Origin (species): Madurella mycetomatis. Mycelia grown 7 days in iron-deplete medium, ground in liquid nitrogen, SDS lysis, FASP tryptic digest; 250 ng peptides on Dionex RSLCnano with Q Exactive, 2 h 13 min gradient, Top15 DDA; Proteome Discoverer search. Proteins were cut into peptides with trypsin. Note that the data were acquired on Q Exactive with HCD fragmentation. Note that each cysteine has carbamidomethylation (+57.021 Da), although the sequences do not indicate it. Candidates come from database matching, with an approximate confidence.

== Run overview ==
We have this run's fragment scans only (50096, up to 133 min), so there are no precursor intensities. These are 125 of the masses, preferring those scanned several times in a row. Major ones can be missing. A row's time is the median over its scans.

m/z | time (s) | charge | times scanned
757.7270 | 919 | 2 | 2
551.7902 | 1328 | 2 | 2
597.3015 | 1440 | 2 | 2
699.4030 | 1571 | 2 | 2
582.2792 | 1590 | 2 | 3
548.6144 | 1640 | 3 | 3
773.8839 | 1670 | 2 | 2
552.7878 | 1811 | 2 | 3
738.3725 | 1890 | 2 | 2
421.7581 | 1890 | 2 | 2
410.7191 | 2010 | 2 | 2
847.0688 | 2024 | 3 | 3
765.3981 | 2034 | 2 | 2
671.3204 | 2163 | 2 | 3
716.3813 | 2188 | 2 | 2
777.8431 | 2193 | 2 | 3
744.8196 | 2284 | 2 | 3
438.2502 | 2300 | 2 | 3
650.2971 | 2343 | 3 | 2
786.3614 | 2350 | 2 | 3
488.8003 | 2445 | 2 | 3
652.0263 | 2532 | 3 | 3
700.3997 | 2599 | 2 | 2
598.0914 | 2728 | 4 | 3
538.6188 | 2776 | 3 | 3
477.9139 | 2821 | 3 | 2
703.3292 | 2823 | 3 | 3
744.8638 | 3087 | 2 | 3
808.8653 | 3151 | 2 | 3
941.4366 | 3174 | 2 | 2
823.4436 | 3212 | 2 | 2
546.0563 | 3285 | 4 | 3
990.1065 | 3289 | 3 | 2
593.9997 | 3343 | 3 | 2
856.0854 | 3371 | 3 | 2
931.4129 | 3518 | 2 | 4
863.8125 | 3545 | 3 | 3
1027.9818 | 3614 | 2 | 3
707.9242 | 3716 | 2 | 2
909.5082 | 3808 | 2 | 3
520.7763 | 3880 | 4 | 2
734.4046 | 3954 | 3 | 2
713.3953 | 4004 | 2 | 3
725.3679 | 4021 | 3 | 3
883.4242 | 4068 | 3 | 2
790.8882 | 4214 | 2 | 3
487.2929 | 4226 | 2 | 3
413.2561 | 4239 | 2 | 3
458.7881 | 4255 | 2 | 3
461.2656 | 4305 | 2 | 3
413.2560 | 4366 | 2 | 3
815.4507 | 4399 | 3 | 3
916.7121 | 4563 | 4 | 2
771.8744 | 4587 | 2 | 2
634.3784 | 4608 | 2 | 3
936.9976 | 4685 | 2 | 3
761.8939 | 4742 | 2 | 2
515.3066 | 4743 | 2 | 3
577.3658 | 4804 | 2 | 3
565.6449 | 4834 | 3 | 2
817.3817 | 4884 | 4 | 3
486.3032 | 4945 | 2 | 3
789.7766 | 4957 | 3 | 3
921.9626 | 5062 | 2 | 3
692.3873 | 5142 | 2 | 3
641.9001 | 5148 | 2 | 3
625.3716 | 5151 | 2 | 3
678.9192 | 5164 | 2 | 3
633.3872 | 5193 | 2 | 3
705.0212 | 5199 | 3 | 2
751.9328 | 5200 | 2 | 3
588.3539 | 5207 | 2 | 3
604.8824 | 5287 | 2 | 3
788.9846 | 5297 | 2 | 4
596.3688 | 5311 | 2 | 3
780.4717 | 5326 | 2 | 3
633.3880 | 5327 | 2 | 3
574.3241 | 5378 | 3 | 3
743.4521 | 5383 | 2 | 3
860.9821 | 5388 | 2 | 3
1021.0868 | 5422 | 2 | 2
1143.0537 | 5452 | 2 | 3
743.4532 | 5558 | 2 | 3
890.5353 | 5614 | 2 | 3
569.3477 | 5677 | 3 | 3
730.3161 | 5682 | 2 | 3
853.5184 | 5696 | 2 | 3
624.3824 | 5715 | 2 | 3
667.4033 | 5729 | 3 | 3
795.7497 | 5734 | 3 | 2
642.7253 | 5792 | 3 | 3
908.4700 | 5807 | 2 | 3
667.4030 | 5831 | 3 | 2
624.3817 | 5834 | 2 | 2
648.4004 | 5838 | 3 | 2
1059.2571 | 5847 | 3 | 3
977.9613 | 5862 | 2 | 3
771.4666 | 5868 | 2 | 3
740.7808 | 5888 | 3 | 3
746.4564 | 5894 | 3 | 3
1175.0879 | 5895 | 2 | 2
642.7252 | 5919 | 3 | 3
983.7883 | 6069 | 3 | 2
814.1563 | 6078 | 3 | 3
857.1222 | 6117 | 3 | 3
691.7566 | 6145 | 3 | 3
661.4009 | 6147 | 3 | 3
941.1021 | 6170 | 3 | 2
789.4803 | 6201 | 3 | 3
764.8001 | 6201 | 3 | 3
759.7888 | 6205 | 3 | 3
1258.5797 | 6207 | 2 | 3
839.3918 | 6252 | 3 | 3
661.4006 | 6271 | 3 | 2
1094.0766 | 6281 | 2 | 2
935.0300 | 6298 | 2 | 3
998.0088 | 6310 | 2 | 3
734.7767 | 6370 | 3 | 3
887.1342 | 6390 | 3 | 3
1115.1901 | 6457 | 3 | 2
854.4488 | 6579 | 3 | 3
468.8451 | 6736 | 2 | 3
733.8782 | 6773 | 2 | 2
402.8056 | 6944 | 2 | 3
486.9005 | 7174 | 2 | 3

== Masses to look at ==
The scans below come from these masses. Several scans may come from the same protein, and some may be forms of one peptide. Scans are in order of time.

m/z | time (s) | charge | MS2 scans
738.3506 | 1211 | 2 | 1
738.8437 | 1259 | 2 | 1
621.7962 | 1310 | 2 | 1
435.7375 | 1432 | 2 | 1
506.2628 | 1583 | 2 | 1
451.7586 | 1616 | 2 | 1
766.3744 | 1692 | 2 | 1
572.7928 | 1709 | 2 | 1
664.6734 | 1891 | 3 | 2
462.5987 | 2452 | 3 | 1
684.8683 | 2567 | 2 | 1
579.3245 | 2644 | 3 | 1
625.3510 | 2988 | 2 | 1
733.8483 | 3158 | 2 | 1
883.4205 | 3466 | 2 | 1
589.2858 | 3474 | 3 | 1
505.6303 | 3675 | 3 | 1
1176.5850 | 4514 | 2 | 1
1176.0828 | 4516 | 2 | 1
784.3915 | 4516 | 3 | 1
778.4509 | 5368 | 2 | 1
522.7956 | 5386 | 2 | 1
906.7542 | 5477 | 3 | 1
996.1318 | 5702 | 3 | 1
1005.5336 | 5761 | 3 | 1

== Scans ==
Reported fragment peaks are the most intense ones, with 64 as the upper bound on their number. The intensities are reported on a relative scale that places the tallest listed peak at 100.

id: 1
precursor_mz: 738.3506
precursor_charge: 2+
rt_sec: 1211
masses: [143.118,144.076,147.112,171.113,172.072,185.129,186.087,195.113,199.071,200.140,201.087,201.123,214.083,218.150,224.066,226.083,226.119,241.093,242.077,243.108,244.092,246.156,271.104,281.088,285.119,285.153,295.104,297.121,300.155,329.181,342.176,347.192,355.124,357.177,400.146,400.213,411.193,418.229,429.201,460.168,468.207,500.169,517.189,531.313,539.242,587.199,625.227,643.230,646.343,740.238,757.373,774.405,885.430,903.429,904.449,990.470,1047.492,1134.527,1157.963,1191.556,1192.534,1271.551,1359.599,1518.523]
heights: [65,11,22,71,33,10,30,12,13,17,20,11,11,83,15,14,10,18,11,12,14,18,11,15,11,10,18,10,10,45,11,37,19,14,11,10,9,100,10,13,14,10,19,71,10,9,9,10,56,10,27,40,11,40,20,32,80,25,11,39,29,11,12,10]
Assigned peaks: 418.229: y4+, 218.150: y2+, 1047.492: y10+, 171.113: b2+, 531.313: y5+, 143.118: a2+, 646.343: y6+, 329.181: y3-H2O+, 774.405: y7+, 1191.556: y12+, 347.192: y3+, 172.072: int(NG), 990.470: y9+, 186.087: int(AN), 757.373: y7-NH3+, 1134.527: y11+, 147.112: y1+, 201.087: int(AE), 200.140: y2-H2O+, 244.092: int(QD), 357.177: int(QDI), 460.168: int(SEQD), 243.108: int(ANG), 1359.599: y14-NH3+, 201.123: y2-NH3+, 342.176: b4+, 885.430: y8-H2O+, 144.076: int(NG-CO), 185.129: int(IA), 300.155: int(DIA), 400.213: y4-H2O+, 285.153: b3+, 411.193: b5-H2O+
Leading candidate: VANGSGSEQDIAEAK
How sure: 99%
Could also be: none
Source protein: ATP synthase subunit delta, mitochondrial (MMYC01_207067, A0A175VXY0)

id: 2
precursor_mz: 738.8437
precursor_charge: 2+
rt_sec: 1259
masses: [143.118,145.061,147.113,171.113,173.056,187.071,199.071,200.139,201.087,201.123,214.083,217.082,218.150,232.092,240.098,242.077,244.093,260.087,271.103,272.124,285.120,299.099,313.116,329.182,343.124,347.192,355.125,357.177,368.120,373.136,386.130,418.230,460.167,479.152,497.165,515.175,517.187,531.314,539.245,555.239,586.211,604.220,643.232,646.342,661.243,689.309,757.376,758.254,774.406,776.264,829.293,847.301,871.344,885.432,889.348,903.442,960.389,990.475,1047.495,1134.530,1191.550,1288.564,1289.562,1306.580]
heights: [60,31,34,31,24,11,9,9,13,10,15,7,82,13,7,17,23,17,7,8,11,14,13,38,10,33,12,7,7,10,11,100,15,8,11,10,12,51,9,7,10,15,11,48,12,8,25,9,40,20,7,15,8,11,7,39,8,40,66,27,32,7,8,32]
Relative to scan 1, the neutral mass is about 0.99 Da heavier. The peaks in common include that scan's y4+, y5+, y6+, y7+, y9+, y10+, y11+ and y12+.
Assigned peaks: 418.230: y4+, 218.150: y2+, 1047.495: y10+, 143.118: a2+, 531.314: y5+, 646.342: y6+, 774.406: y7+, 990.475: y9+, 903.442: y8+, 329.182: y3-H2O+, 147.113: y1+, 347.192: y3+, 1191.550: y12+, 1306.580: y13+, 145.061: int(GS), 171.113: b2+, 1134.530: y11+, 757.376: y7-NH3+, 173.056: int(N[Deamidated]G), 244.093: int(QD), 242.077: int(N[Deamidated]GS-H2O), 260.087: int(N[Deamidated]GS), 214.083: int(SGS-H2O), 460.167: int(SEQD), 201.087: int(AE), 232.092: int(SGS), 355.125: int(EQD-H2O), 187.071: int(AN[Deamidated]), 885.432: y8-H2O+, 201.123: y2-NH3+, 373.136: int(EQD), 199.071: int(SE-H2O), 200.139: y2-H2O+, 689.309: y14++, 272.124: int(AEA), 1289.562: y13-H2O+ 13C, 217.082: int(SE), 357.177: int(QDI), 1288.564: y13-H2O+
Leading candidate: VAN[Deamidated]GSGSEQDIAEAK
How sure: 99%
Could also be: none
Source protein: ATP synthase subunit delta, mitochondrial (MMYC01_207067, A0A175VXY0)

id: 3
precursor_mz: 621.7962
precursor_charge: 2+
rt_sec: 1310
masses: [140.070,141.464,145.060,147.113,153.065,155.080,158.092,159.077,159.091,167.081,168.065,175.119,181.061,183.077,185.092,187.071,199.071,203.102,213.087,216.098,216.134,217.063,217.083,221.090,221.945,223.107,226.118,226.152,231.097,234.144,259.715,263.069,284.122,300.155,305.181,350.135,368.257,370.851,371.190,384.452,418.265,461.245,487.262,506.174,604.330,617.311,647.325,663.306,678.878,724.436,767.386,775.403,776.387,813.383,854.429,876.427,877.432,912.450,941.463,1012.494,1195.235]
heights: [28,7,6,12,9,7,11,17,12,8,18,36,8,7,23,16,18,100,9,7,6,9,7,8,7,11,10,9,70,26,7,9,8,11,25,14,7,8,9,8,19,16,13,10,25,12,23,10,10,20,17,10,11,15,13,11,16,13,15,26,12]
Assigned peaks: 203.102: a2+, 231.097: b2+, 1012.494: y10+, 234.144: y2+, 305.181: y3+, 604.330: y6+, 418.265: y4+, 767.386: y7+, 941.463: y9+, 350.135: int(YGE), 854.429: y8+, 147.113: y1+, 300.155: int(GEI), 213.087: b2-H2O+, 371.190: int(GEIA), 284.122: b3-H2O+, 216.134: y2-H2O+
Leading candidate: TEASSYGEIASK
How sure: 99%
Could also be: none
Source protein: Enolase-phosphatase E1 (UTR4, A0A175W7F4)

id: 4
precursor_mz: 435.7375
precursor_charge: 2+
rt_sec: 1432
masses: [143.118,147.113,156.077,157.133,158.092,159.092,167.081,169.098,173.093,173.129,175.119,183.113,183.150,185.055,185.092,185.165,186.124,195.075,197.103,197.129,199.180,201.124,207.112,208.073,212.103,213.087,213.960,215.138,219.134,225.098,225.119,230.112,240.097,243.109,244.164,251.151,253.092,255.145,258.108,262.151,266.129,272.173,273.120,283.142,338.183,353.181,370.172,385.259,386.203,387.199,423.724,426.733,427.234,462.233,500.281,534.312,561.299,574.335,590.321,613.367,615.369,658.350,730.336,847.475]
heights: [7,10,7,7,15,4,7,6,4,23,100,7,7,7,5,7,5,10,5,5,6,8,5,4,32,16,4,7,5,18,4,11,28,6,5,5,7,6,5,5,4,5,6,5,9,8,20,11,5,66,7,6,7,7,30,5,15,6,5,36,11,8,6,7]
Assigned peaks: 175.119: y1+, 387.199: y3+, 613.367: y5+, 500.281: y4+, 240.097: b2-H2O+, 370.172: y3-NH3+, 213.087: int(PD), 158.092: y1-NH3+, 230.112: a2+, 353.181: b3-H2O+, 426.733: precursor-H2O++, 273.120: y2-NH3+, 185.092: int(PD-CO), 258.108: b2+
Leading candidate: QEILPDR
How sure: 60%
Could also be: none
Source protein: Uncharacterized protein (MMYC01_202228, A0A175WA50), if the peptide is right

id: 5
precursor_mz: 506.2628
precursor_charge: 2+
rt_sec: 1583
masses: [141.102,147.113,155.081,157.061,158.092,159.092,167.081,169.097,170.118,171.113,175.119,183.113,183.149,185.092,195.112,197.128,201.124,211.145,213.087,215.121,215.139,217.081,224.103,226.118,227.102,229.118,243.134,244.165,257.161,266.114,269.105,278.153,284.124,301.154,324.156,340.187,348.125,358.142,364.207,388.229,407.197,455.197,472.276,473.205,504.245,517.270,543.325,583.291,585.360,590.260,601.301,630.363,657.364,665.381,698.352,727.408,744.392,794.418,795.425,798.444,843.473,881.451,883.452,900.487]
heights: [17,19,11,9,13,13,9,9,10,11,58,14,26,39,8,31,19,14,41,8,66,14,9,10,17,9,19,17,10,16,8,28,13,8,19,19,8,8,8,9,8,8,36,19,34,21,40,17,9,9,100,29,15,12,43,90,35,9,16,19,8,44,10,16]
Assigned peaks: 601.301: y5+, 215.139: a2+, 698.352: y6+, 504.245: y4+, 278.153: y2+, 147.113: y1+, 324.156: int(PPE), 243.134: b2+, 583.291: y5-H2O+, 301.154: y5++, 455.197: int(PPEM), 358.142: int(PEM), 407.197: y3+
Leading candidate: EIAPPPEMK
How sure: 99%
Could also be: none
Source protein: Uncharacterized protein (MMYC01_202228, A0A175WA50)

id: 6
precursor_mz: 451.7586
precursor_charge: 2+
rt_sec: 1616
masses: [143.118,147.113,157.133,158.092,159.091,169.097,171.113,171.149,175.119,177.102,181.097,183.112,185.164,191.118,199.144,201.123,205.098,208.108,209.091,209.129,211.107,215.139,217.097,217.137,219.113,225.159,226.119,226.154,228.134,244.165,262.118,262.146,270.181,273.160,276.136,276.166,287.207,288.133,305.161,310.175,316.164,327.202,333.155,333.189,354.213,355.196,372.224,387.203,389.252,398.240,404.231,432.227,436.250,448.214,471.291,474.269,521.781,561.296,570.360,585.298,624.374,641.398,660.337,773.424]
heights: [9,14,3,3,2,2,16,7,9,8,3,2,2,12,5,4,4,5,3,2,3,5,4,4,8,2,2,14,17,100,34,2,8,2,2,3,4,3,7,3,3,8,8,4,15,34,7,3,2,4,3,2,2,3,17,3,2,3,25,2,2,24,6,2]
Assigned peaks: 244.165: y2+, 355.196: y3-NH3+, 262.118: b3+, 570.360: y5+, 641.398: y6+, 228.134: int(VQ), 471.291: y4+, 171.113: int(AV), 354.213: y3-H2O+, 226.154: y2-H2O+, 147.113: y1+, 191.118: int(FA-CO), 143.118: int(AV-CO), 270.181: int(AVV), 177.102: int(GF-CO), 219.113: int(FA), 333.155: b4+, 327.202: int(VVQ), 305.161: a4+, 171.149: int(VV-CO), 372.224: y3+, 199.144: int(VV), 205.098: int(GF), 398.240: int(AVVQ), 404.231: a5+, 226.119: int(QP), 432.227: b5+, 624.374: y6-NH3+, 276.136: int(GFA)
Leading candidate: GGFAVVQPK
How sure: 99%
Could also be: none
Source protein: ATP synthase subunit delta, mitochondrial (MMYC01_207067, A0A175VXY0)

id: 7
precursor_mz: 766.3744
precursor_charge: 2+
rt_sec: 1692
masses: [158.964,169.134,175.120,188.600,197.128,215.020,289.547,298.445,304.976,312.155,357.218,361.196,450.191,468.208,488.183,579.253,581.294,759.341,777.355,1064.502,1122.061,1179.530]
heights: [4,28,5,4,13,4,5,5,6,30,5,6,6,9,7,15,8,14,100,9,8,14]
Assigned peaks: 777.355: y8+, 312.155: int(PVD), 169.134: int(VP-CO), 579.253: y6+, 759.341: y8-H2O+, 1179.530: y12+, 197.128: int(VP), 1064.502: y11+
Leading candidate: GVPVDSSIPTGGCGTK
How sure: 90%
Could also be: none
Source protein: GTP cyclohydrolase II (MMYC01_209692, A0A175VRY5)

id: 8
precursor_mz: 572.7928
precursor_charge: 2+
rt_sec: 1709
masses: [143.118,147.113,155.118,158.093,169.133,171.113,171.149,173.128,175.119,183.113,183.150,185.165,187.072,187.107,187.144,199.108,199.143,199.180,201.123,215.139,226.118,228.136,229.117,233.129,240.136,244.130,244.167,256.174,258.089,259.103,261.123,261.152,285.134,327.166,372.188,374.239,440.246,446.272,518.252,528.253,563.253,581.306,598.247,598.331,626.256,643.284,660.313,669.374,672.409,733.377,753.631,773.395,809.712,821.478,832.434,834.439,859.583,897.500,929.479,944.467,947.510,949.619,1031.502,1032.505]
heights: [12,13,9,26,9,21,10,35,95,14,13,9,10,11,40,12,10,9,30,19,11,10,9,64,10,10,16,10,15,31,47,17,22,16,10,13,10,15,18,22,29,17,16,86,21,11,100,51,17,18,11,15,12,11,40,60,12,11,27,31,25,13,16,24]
Assigned peaks: 660.313: y5+, 175.119: y1+, 173.128: a2+, 944.467: y8+, 259.103: int(SGN), 201.123: b2+, 563.253: y4+, 158.093: y1-NH3+, 1031.502: y9+, 773.395: y6+, 183.113: b2-H2O+, 643.284: y5-NH3+, 240.136: b3-H2O+, 372.188: b4+
Leading candidate: LSGNLPCVER
How sure: 99%
Could also be: none
Source protein: Bifunctional protein RIB2 (MMYC01_202723, A0A175WDE7)

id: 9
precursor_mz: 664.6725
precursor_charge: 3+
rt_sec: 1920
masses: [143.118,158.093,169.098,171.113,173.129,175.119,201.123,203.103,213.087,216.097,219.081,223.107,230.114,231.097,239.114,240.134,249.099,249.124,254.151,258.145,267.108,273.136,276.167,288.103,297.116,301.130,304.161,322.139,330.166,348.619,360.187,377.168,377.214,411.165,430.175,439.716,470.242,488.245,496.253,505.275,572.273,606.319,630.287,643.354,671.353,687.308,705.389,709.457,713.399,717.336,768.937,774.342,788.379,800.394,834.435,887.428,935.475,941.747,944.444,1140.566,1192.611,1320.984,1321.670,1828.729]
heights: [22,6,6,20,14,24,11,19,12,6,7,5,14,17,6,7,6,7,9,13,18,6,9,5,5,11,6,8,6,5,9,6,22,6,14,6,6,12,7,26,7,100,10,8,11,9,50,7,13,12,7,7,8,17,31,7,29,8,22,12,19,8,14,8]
Assigned peaks: 606.319: y5+, 705.389: y6+, 834.435: y7+, 935.475: y8+, 505.275: y4+, 175.119: y1+, 377.214: y3+, 944.444: b9+, 143.118: a2+, 171.113: b2+, 1192.611: y11+, 203.103: int(TT), 267.108: int(HE), 231.097: int(TE), 800.394: b7+, 230.114: int(TQ), 1321.670: y12+, 173.129: int(SL-CO), 430.175: int(YHE), 258.145: b3+, 1140.566: b11-H2O+, 488.245: y4-NH3+, 213.087: int(TE-H2O), 301.130: int(YH), 671.353: b6+, 201.123: int(SL), 360.187: y3-NH3+, 276.167: y2+, 643.354: a6+, 887.428: b8+, 240.134: b3-H2O+, 411.165: int(HESG), 249.099: int(HE-H2O), 330.166: int(TEV), 239.114: int(HE-CO), 158.093: y1-NH3+, 273.136: int(YH-CO)
Leading candidate: VASLYHESGITEVTQTTR
How sure: 99%
Could also be: none
Source protein: Uncharacterized protein (MMYC01_202228, A0A175WA50)

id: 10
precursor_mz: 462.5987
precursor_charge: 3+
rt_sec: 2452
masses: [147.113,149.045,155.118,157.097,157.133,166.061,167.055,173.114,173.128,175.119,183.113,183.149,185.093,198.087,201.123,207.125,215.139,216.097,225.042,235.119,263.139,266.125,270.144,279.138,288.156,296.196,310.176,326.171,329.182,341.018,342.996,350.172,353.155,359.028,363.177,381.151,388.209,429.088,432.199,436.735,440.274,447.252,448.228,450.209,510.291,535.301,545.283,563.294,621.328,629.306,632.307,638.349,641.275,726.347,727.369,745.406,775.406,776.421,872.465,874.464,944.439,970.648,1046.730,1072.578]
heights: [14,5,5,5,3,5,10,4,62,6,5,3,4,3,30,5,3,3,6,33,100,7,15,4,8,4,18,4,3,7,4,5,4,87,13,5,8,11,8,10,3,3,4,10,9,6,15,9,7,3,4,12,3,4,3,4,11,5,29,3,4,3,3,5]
Assigned peaks: 173.128: a2+, 201.123: b2+, 872.465: y7+, 310.176: y2+, 270.144: int(SLS-H2O), 147.113: y1+, 363.177: int(PHQ), 638.349: y5+, 775.406: y6+, 450.209: int(PHQS), 436.735: y7++, 563.294: int(PHQSI), 510.291: y4+, 388.209: y6++, 288.156: int(SLS), 621.328: y5-NH3+, 183.113: b2-H2O+, 1072.578: y9+, 353.155: int(HQS), 296.196: b3-H2O+, 329.182: int(QSI)
Leading candidate: LSLSLPHQSIYK
How sure: 99%
Could also be: none
Source protein: ATP synthase subunit delta, mitochondrial (MMYC01_207067, A0A175VXY0)

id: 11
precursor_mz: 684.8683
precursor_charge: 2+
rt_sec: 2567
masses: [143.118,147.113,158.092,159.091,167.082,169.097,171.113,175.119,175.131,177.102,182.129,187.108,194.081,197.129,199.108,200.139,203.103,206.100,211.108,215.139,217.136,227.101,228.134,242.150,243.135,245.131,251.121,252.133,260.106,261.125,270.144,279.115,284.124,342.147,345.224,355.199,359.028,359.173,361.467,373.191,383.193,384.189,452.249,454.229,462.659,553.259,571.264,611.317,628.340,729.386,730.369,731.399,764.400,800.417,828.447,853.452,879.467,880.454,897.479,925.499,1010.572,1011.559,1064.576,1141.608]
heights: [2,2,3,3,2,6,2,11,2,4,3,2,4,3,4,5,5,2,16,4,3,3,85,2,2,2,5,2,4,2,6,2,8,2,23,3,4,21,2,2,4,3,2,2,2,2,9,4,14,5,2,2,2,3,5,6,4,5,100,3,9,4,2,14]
Assigned peaks: 897.479: y9+, 228.134: b2+, 345.224: y3+, 359.173: b3+, 211.108: b2-NH3+, 1141.608: y11+, 628.340: y6+, 175.119: y1+, 1010.572: y10+, 284.124: int(PAD), 169.097: int(PA), 270.144: int(PAT), 729.386: y7+, 200.139: a2+, 880.454: y9-NH3+, 611.317: y6-NH3+, 879.467: y9-H2O+, 199.108: int(TP), 260.106: int(QM), 383.193: int(PADV), 800.417: y8+, 217.136: int(ML-CO), 158.092: y1-NH3+, 252.133: int(PAT-H2O), 171.113: int(VA), 454.229: int(PADVA), 553.259: int(PATPAD), 373.191: int(QML), 245.131: int(ML), 342.147: b3-NH3+, 143.118: int(VA-CO)
Leading candidate: VQMLPATPADVAR
How sure: 99%
Could also be: none
Source protein: Uncharacterized protein (MMYC01_202228, A0A175WA50)

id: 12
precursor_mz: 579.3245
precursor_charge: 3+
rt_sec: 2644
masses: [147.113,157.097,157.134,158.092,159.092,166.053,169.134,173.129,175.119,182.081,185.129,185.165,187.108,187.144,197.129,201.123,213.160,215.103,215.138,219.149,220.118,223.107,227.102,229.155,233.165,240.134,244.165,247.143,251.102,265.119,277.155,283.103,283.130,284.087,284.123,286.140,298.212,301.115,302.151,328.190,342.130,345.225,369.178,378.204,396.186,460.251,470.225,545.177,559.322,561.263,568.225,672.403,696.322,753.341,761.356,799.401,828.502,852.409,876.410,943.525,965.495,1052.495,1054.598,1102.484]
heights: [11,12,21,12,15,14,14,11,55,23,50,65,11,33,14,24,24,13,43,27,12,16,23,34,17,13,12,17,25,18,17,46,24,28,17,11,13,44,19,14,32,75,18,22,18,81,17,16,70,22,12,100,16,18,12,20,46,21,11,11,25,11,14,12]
Assigned peaks: 672.403: y6+, 460.251: y4+, 345.225: y3+, 559.322: y5+, 185.165: a2+, 175.119: y1+, 828.502: y8+, 342.130: int(PDE), 965.495: b9+, 213.160: b2+, 470.225: int(KPDE), 284.123: int(PEG), 328.190: y6-NH3++, 1054.598: y10+, 158.092: y1-NH3+, 568.225: int(PDEPE), 286.140: int(EGV)
Leading candidate: VIKPDEPEGVLVDVAR
How sure: 99%
Could also be: none
Source protein: Acetate/butyrate--CoA ligase AAE7, peroxisomal (MMYC01_209813, A0A175VS49)

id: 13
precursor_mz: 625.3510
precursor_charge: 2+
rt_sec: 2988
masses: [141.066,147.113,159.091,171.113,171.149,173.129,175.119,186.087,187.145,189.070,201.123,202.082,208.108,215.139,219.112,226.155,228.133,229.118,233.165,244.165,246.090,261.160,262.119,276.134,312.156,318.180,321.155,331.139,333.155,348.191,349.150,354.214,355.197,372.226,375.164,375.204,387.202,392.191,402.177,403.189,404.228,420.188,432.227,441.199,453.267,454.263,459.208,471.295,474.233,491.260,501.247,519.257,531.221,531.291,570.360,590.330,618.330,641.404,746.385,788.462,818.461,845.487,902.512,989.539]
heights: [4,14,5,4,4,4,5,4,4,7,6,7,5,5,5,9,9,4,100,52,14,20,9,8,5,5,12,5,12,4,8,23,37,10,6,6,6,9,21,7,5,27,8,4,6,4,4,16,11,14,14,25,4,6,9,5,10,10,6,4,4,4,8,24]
Against scan 6, this peptide measures about 347.18 Da heavier. The peaks in common include that scan's y1+, y2+, y3+, y4+, y5+ and y6+.
Assigned peaks: 233.165: a2+, 244.165: y2+, 355.197: y3-NH3+, 989.539: y10+, 354.214: y3-H2O+, 261.160: b2+, 471.295: y4+, 147.113: y1+, 333.155: int(GGFA), 372.226: y3+, 641.404: y6+, 262.119: int(GGF), 228.133: int(VQ), 570.360: y5+, 226.155: y2-H2O+, 902.512: y9+, 349.150: int(SGGF), 276.134: int(GFA), 202.082: int(SGG), 201.123: int(LS), 375.204: int(GFAV), 387.202: b4-H2O+, 219.112: int(FA), 318.180: int(FAV), 171.113: int(AV), 173.129: int(LS-CO), 454.263: y4-NH3+, 788.462: y7+, 845.487: y8+, 348.191: b3+
Leading candidate: FLSGGFAVVQPK
How sure: 99%
Could also be: none
Source protein: ATP synthase subunit delta, mitochondrial (MMYC01_207067, A0A175VXY0)

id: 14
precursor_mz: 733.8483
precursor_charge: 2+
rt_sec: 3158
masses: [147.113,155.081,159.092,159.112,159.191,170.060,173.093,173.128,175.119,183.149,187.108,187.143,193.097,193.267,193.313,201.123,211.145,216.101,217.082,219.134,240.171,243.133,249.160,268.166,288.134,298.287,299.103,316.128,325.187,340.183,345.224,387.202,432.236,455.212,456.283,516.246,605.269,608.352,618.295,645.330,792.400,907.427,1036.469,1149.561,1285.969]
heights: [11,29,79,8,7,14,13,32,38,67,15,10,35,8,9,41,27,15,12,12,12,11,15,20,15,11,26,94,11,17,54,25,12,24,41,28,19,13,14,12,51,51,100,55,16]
Assigned peaks: 1036.469: y9+, 1149.561: y10+, 345.224: y3+, 907.427: y8+, 792.400: y7+, 175.119: y1+, 193.097: a2+, 455.212: int(PLED), 645.330: y6+
Leading candidate: GYPLEDFNADAVR
How sure: 99%
Could also be: none
Source protein: ATP synthase subunit delta, mitochondrial (MMYC01_207067, A0A175VXY0)

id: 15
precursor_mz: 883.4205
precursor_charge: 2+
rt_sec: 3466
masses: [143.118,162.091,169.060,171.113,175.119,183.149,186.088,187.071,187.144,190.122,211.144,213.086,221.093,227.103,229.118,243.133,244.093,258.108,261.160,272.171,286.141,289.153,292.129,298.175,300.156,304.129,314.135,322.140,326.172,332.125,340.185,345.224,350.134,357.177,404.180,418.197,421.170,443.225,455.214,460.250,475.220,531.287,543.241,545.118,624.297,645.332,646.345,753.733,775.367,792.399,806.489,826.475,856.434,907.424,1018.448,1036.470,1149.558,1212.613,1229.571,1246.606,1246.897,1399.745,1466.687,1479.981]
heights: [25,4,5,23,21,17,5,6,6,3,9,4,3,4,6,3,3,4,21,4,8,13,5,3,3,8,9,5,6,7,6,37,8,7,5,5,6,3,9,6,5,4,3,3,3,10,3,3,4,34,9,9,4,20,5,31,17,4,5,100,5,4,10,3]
Compared with scan 14, this peptide measures about 299.14 Da heavier. The peaks in common include that scan's y1+, y3+, y6+, y7+, y8+, y9+ and y10+.
Assigned peaks: 1246.606: y11+, 345.224: y3+, 792.399: y7+, 1036.470: y9+, 143.118: a2+, 171.113: b2+, 175.119: y1+, 907.424: y8+, 1149.558: y10+, 183.149: int(PL-CO), 1466.687: y13+, 645.332: y6+, 455.214: int(PLED), 211.144: int(PL), 350.134: int(EGY), 286.141: int(VEG), 332.125: int(EGY-H2O), 357.177: b4+, 187.071: int(EG), 460.250: y4+, 229.118: int(VE), 340.185: int(PLE), 169.060: int(EG-H2O), 1229.571: y11-NH3+, 186.088: int(NA), 258.108: int(ADA), 531.287: y5+, 775.367: y7-NH3+, 300.156: b3+, 443.225: y4-NH3+, 221.093: int(GY), 243.133: int(LE)
Leading candidate: AVEGYPLEDFNADAVR
How sure: 99%
Could also be: none
Source protein: ATP synthase subunit delta, mitochondrial (MMYC01_207067, A0A175VXY0)

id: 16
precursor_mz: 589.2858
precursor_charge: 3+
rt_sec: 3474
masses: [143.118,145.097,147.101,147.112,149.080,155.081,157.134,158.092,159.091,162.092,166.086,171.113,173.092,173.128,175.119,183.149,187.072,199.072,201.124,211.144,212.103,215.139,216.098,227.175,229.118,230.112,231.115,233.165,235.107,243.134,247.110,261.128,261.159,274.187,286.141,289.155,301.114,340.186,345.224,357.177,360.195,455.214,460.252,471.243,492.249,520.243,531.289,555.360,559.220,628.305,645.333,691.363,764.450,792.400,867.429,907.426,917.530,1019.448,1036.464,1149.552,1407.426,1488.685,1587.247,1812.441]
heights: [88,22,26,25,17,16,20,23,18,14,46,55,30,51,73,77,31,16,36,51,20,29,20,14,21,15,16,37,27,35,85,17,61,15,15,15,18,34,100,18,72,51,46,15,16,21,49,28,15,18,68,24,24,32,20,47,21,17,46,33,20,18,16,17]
The same neutral mass as scan 15, at another charge and at about the same time. The peaks in common include that scan's y3+, y4+, y5+, y6+, y7+, y8+, y9+ and y10+.
Assigned peaks: 345.224: y3+, 143.118: a2+, 175.119: y1+, 645.333: y6+, 171.113: b2+, 455.214: int(PLED), 531.289: y5+, 907.426: y8+, 1036.464: y9+, 460.252: y4+, 340.186: int(PLE), 1149.552: y10+, 792.400: y7+, 158.092: y1-NH3+, 520.243: b5+, 301.114: int(NAD), 628.305: y6-NH3+, 357.177: b4+, 1019.448: y9-NH3+, 492.249: a5+, 286.141: int(VEG), 274.187: y2+
Leading candidate: AVEGYPLEDFNADAVR
How sure: 99%
Could also be: none
Source protein: ATP synthase subunit delta, mitochondrial (MMYC01_207067, A0A175VXY0)

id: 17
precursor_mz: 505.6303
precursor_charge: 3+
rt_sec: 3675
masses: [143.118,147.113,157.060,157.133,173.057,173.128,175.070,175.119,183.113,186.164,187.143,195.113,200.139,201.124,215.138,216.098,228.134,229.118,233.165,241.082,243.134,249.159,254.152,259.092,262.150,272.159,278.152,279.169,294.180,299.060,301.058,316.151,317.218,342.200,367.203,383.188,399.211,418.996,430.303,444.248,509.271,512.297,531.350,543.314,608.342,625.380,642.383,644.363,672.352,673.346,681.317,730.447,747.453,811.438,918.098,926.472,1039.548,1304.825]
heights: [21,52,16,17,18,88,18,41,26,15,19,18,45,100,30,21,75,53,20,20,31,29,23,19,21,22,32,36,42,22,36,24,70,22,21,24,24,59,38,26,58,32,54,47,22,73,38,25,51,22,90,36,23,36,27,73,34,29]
Assigned peaks: 317.218: y3+, 531.350: y5+, 147.113: y1+, 672.352: b6+, 543.314: b5+, 642.383: y6-NH3+, 430.303: y4+, 730.447: y7+, 444.248: b4+, 644.363: a6+, 316.151: int(SDL), 342.200: int(LVE), 272.159: b5++
Leading candidate: KSDLVELAQTIGLK
How sure: 99%
Could also be: none
Source protein: Uncharacterized protein (MMYC01_202228, A0A175WA50)

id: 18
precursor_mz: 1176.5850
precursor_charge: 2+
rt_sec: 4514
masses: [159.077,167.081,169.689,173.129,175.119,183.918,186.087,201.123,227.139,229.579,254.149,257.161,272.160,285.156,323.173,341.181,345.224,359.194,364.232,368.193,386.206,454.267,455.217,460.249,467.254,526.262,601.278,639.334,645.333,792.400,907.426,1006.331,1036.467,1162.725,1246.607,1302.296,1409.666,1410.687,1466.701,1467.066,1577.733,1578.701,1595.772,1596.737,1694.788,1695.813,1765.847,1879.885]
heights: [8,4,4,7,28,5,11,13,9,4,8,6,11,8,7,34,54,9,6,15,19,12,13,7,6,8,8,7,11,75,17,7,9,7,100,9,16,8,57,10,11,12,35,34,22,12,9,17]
Assigned peaks: 1246.607: y11+, 792.400: y7+, 1466.701: y13+, 345.224: y3+, 341.181: b4-H2O+, 175.119: y1+, 1694.788: y15+, 386.206: int(SINA), 1879.885: y17+, 907.426: y8+, 1409.666: y12+, 201.123: int(LS), 455.217: int(PLED), 1578.701: y14-NH3+, 454.267: b5-H2O+, 272.160: b3+, 645.333: y6+, 186.087: int(NA), 1577.733: y14-H2O+, 359.194: b4+, 1036.467: y9+, 1765.847: y16+, 159.077: b2+, 254.149: b3-H2O+, 285.156: int(NAV), 173.129: int(LS-CO), 460.249: y4+, 257.161: y2-NH3+
Leading candidate: SALSINAVEGYPLEDFNADAVR at M+1
How sure: 99%
Could also be: none
Source protein: ATP synthase subunit delta, mitochondrial (MMYC01_207067, A0A175VXY0)

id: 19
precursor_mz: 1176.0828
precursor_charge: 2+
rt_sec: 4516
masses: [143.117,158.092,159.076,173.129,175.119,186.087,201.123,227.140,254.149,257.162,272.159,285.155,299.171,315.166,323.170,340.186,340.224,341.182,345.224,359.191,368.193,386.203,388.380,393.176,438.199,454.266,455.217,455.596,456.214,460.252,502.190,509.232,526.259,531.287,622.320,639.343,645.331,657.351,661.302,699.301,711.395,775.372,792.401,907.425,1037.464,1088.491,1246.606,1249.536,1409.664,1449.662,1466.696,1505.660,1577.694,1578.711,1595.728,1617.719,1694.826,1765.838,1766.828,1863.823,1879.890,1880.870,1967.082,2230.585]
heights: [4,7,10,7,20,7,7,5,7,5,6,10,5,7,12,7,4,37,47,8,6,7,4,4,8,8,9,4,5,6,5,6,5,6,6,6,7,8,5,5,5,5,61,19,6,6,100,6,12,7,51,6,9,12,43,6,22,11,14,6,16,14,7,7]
Against scan 16, the neutral mass is about 585.32 Da heavier. Recurring here: scan 16's y1+, y3+, y4+, y5+, y6+, y7+ and y8+.
Assigned peaks: 1246.606: y11+, 792.401: y7+, 1466.696: y13+, 345.224: y3+, 1595.728: y14+, 341.182: b4-H2O+, 175.119: y1+, 907.425: y8+, 1879.890: y17+, 1766.828: y16+ 13C, 1578.711: y14-NH3+, 1409.664: y12+, 1765.838: y16+, 285.155: int(NAV), 159.076: b2+, 359.191: b4+, 657.351: b7+, 454.266: b5-H2O+, 1449.662: y13-NH3+, 645.331: y6+, 254.149: b3-H2O+, 340.186: int(PLE), 315.166: int(SIN), 201.123: int(LS), 386.203: int(SINA), 186.087: int(NA), 173.129: int(LS-CO), 158.092: y1-NH3+, 272.159: b3+, 460.252: y4+, 639.343: b7-H2O+, 531.287: y5+, 775.372: y7-NH3+, 299.171: int(INA), 257.162: y2-NH3+
Leading candidate: SALSINAVEGYPLEDFNADAVR
How sure: 99%
Could also be: none
Source protein: ATP synthase subunit delta, mitochondrial (MMYC01_207067, A0A175VXY0)

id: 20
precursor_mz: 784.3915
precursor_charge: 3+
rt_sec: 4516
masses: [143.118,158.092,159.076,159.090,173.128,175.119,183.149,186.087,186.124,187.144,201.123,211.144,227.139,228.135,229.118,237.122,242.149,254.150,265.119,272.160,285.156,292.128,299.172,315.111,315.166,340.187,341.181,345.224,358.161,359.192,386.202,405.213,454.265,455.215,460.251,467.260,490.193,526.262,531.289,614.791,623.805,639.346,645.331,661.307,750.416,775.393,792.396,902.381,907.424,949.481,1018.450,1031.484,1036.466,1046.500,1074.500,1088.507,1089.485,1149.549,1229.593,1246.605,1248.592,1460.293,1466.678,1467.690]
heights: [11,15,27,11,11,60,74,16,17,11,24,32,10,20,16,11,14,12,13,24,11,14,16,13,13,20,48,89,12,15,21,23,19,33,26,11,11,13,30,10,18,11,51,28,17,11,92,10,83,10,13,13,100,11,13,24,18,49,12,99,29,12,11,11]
The same neutral mass as scan 19, at another charge and at about the same time. Recurring here: that scan's y3+, y4+, y5+, y6+, y7+, y8+, y11+ and y13+.
Assigned peaks: 1036.466: y9+, 1246.605: y11+, 792.396: y7+, 345.224: y3+, 907.424: y8+, 183.149: int(PL-CO), 175.119: y1+, 645.331: y6+, 1149.549: y10+, 341.181: b4-H2O+, 455.215: int(PLED), 211.144: int(PL), 531.289: y5+, 159.076: b2+, 460.251: y4+, 201.123: int(LS), 272.160: b3+, 386.202: int(SINA), 340.187: int(PLE), 228.135: int(IN), 454.265: b5-H2O+, 623.805: y11++, 229.118: int(VE), 186.087: int(NA), 299.172: int(INA), 359.192: b4+, 158.092: y1-NH3+, 1018.450: y9-H2O+, 315.166: int(SIN), 254.150: b3-H2O+, 358.161: int(LED), 639.346: b7-H2O+, 285.156: int(NAV), 173.128: int(LS-CO), 1467.690: y13+ 13C, 1466.678: y13+
Leading candidate: SALSINAVEGYPLEDFNADAVR
How sure: 99%
Could also be: none
Source protein: ATP synthase subunit delta, mitochondrial (MMYC01_207067, A0A175VXY0)

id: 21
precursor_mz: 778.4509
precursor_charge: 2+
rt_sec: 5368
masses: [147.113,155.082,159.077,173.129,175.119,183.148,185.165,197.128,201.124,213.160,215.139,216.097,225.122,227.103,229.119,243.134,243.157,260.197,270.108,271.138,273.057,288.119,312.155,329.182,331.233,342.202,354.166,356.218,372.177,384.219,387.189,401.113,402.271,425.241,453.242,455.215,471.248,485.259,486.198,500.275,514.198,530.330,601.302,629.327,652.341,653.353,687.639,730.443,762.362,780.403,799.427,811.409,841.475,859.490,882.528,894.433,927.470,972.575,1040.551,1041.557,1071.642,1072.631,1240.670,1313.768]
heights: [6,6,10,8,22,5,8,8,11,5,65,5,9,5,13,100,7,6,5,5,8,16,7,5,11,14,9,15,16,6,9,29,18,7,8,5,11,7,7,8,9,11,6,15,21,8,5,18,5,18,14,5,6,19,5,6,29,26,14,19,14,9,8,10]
Assigned peaks: 243.134: b2+, 215.139: a2+, 972.575: y9+, 859.490: y8+, 730.443: y7+, 402.271: y4+, 372.177: int(ELE), 356.218: b3+, 342.202: int(LEV), 1071.642: y10+, 229.119: int(EV), 331.233: y3+, 201.124: int(SL), 471.248: int(ELEV), 530.330: y5+, 1313.768: y12+, 225.122: b2-H2O+, 354.166: int(ELE-H2O), 185.165: int(VL-CO), 173.129: int(SL-CO), 485.259: b4+, 841.475: y8-H2O+, 147.113: y1+, 260.197: y2+, 213.160: int(VL), 271.138: int(QAA), 329.182: int(SLQ)
Leading candidate: IELEVLESLQAALK
How sure: 99%
Could also be: none
Source protein: ATP synthase subunit delta, mitochondrial (MMYC01_207067, A0A175VXY0)
Probable second peptide in the scan: TGEVLFDTSAASLIFQSQYVR/3 at m/z 778.06, with 159.077: b2+, 175.119: y1+, 288.119: b3+, 387.189: b4+, 500.275: b5+, 652.341: y5+, 762.362: b7+, 780.403: y6+, 927.470: y7+, 1040.551: y8+, 1240.670: y10+

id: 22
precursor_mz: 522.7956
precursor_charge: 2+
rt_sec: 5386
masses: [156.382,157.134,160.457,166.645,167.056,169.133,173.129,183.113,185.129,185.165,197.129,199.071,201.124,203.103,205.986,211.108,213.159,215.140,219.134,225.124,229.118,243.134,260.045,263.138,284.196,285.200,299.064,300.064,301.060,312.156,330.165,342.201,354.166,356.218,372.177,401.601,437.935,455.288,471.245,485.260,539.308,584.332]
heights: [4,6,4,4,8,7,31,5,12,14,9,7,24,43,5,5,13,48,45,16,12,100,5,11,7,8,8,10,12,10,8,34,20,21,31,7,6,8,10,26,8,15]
Compared with scan 21, this peptide measures about 511.31 Da lighter. Shared peaks include that scan's b2+, b3+ and b4+. Shifted by that mass: scan 21's y7+ to 219.134 (y2+ here).
Assigned peaks: 243.134: b2+, 215.140: a2+, 219.134: y2+, 342.201: int(LEV), 372.177: int(ELE), 485.260: b4+, 201.124: y2-H2O+, 356.218: b3+, 354.166: int(ELE-H2O), 225.124: b2-H2O+, 584.332: b5+, 185.165: int(VL-CO), 213.159: int(VL), 229.118: int(EV), 471.245: int(ELEV), 330.165: y3-H2O+, 455.288: int(LEVL), 211.108: int(EV-H2O)
Leading candidate: IELEVLESL
How sure: 99%
Could also be: none
Source protein: ATP synthase subunit delta, mitochondrial (MMYC01_207067, A0A175VXY0)

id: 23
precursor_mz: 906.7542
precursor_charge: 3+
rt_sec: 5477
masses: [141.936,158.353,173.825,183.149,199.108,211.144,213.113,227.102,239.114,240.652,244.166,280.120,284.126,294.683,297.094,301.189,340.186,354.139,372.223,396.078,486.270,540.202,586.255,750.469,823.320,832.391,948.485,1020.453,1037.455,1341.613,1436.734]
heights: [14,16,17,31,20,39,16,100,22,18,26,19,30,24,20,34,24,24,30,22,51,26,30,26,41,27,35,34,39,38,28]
Assigned peaks: 227.102: int(EP), 486.270: y5+, 823.320: b8+, 1037.455: b10+, 1341.613: y12+, 948.485: y9+, 301.189: y3+, 284.126: int(GEP), 586.255: int(PEIMD), 372.223: y4+, 832.391: y15-NH3++, 244.166: y2+, 540.202: b5+, 340.186: int(PEI), 354.139: b3+, 239.114: b2+, 199.108: int(TP)
Leading candidate: HTN[Deamidated]GEPADLTPEIMDFFDTVNAGPK at M+1
How sure: 90%
Could also be: none
Source protein: Enolase-phosphatase E1 (UTR4, A0A175W7F4)

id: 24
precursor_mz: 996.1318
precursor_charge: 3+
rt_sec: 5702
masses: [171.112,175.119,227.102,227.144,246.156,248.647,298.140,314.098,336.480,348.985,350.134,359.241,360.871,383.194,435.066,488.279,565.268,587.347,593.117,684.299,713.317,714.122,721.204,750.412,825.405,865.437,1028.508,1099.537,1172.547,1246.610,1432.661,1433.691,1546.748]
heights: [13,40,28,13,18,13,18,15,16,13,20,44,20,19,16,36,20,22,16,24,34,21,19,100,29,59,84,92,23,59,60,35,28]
Assigned peaks: 750.412: y6+, 1099.537: y9+, 1028.508: y8+, 1432.661: y12+, 865.437: y7+, 1246.610: y10+, 359.241: y3+, 175.119: y1+, 488.279: y4+, 825.405: b8+, 227.102: int(PE), 587.347: y5+, 565.268: b6-H2O+, 350.134: int(AYD), 383.194: b4+, 298.140: int(PEA), 246.156: y2+, 171.112: int(IG)
Leading candidate: VGPEAEEIGLDDSELGEFAYDYVEIAR
How sure: 99%
Could also be: none
Source protein: Ammonium transporter (MMYC01_209827, A0A175VSN1)

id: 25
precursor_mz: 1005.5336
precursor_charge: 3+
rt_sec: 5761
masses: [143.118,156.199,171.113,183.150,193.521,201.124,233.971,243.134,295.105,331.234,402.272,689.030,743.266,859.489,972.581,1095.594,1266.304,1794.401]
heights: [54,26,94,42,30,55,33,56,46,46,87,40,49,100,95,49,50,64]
Assigned peaks: 859.489: y8+, 972.581: y9+, 171.113: b2+, 402.272: y4+, 243.134: int(IE), 201.124: int(SL), 143.118: a2+, 331.234: y3+
Leading candidate: VANGSGSEQDIAEAKIELEVLESLQAALK at M+2
How sure: 55%
Could also be: none
Source protein: ATP synthase subunit delta, mitochondrial (MMYC01_207067, A0A175VXY0), if the peptide is right

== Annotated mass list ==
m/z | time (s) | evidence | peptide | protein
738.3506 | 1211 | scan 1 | VANGSGSEQDIAEAK | ATP synthase subunit delta, mitochondrial (A0A175VXY0)
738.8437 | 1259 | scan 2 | VAN[Deamidated]GSGSEQDIAEAK | ATP synthase subunit delta, mitochondrial (A0A175VXY0)
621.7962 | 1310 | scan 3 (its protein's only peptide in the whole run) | TEASSYGEIASK | UTR4 (rests on one peptide)
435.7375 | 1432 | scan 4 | QEILPDR (uncertain) | Uncharacterized protein (A0A175WA50), if the peptide is right
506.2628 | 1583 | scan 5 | EIAPPPEMK | Uncharacterized protein (A0A175WA50)
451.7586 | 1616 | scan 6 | GGFAVVQPK | ATP synthase subunit delta, mitochondrial (A0A175VXY0)
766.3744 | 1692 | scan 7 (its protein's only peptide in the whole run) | GVPVDSSIPTGGCGTK | GTP cyclohydrolase II (A0A175VRY5) (rests on one peptide)
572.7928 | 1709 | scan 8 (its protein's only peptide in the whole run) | LSGNLPCVER | Bifunctional protein RIB2 (A0A175WDE7) (rests on one peptide)
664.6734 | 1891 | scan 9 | VASLYHESGITEVTQTTR | Uncharacterized protein (A0A175WA50)
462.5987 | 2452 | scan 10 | LSLSLPHQSIYK | ATP synthase subunit delta, mitochondrial (A0A175VXY0)
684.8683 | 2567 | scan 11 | VQMLPATPADVAR | Uncharacterized protein (A0A175WA50)
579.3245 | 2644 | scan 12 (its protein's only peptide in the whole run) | VIKPDEPEGVLVDVAR | Acetate/butyrate--CoA ligase AAE7, peroxisomal (A0A175VS49) (rests on one peptide)
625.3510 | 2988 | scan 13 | FLSGGFAVVQPK | ATP synthase subunit delta, mitochondrial (A0A175VXY0)
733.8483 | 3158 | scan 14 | GYPLEDFNADAVR | ATP synthase subunit delta, mitochondrial (A0A175VXY0)
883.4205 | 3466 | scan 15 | AVEGYPLEDFNADAVR | ATP synthase subunit delta, mitochondrial (A0A175VXY0)
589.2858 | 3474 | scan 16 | AVEGYPLEDFNADAVR | ATP synthase subunit delta, mitochondrial (A0A175VXY0)
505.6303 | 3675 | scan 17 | KSDLVELAQTIGLK | Uncharacterized protein (A0A175WA50)
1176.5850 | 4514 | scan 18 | SALSINAVEGYPLEDFNADAVR at M+1 | ATP synthase subunit delta, mitochondrial (A0A175VXY0)
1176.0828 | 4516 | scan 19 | SALSINAVEGYPLEDFNADAVR | ATP synthase subunit delta, mitochondrial (A0A175VXY0)
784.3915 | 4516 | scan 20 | SALSINAVEGYPLEDFNADAVR | ATP synthase subunit delta, mitochondrial (A0A175VXY0)
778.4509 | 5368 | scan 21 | IELEVLESLQAALK | ATP synthase subunit delta, mitochondrial (A0A175VXY0)
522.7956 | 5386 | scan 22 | IELEVLESL | ATP synthase subunit delta, mitochondrial (A0A175VXY0)
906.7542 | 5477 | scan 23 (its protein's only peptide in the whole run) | HTN[Deamidated]GEPADLTPEIMDFFDTVNAGPK at M+1 | UTR4 (rests on one peptide)
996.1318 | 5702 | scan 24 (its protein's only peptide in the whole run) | VGPEAEEIGLDDSELGEFAYDYVEIAR | Ammonium transporter (A0A175VSN1) (rests on one peptide)
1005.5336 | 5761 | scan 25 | VANGSGSEQDIAEAKIELEVLESLQAALK at M+2 (uncertain) | ATP synthase subunit delta, mitochondrial (A0A175VXY0), if the peptide is right

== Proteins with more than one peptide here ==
- Scans 1, 2, 6, 10, 13, 14, 15, 16, 18, 19, 20, 21 and 22: 9 peptides of ATP synthase subunit delta, mitochondrial (MMYC01_207067, A0A175VXY0). These scans cover residues 37-48, 95-128 and 137-165 of its 165 residues. Scan 25 may belong here too.
- Scans 3 and 23: 2 peptides of Enolase-phosphatase E1 (UTR4, A0A175W7F4). These scans cover residues 142-178 of its 235 residues.
- Scans 5, 9, 11 and 17: 4 peptides of Uncharacterized protein (MMYC01_202228, A0A175WA50). These scans cover residues 13-26, 62-70, 128-140 and 153-170 of its 351 residues. Scan 4 may belong here too.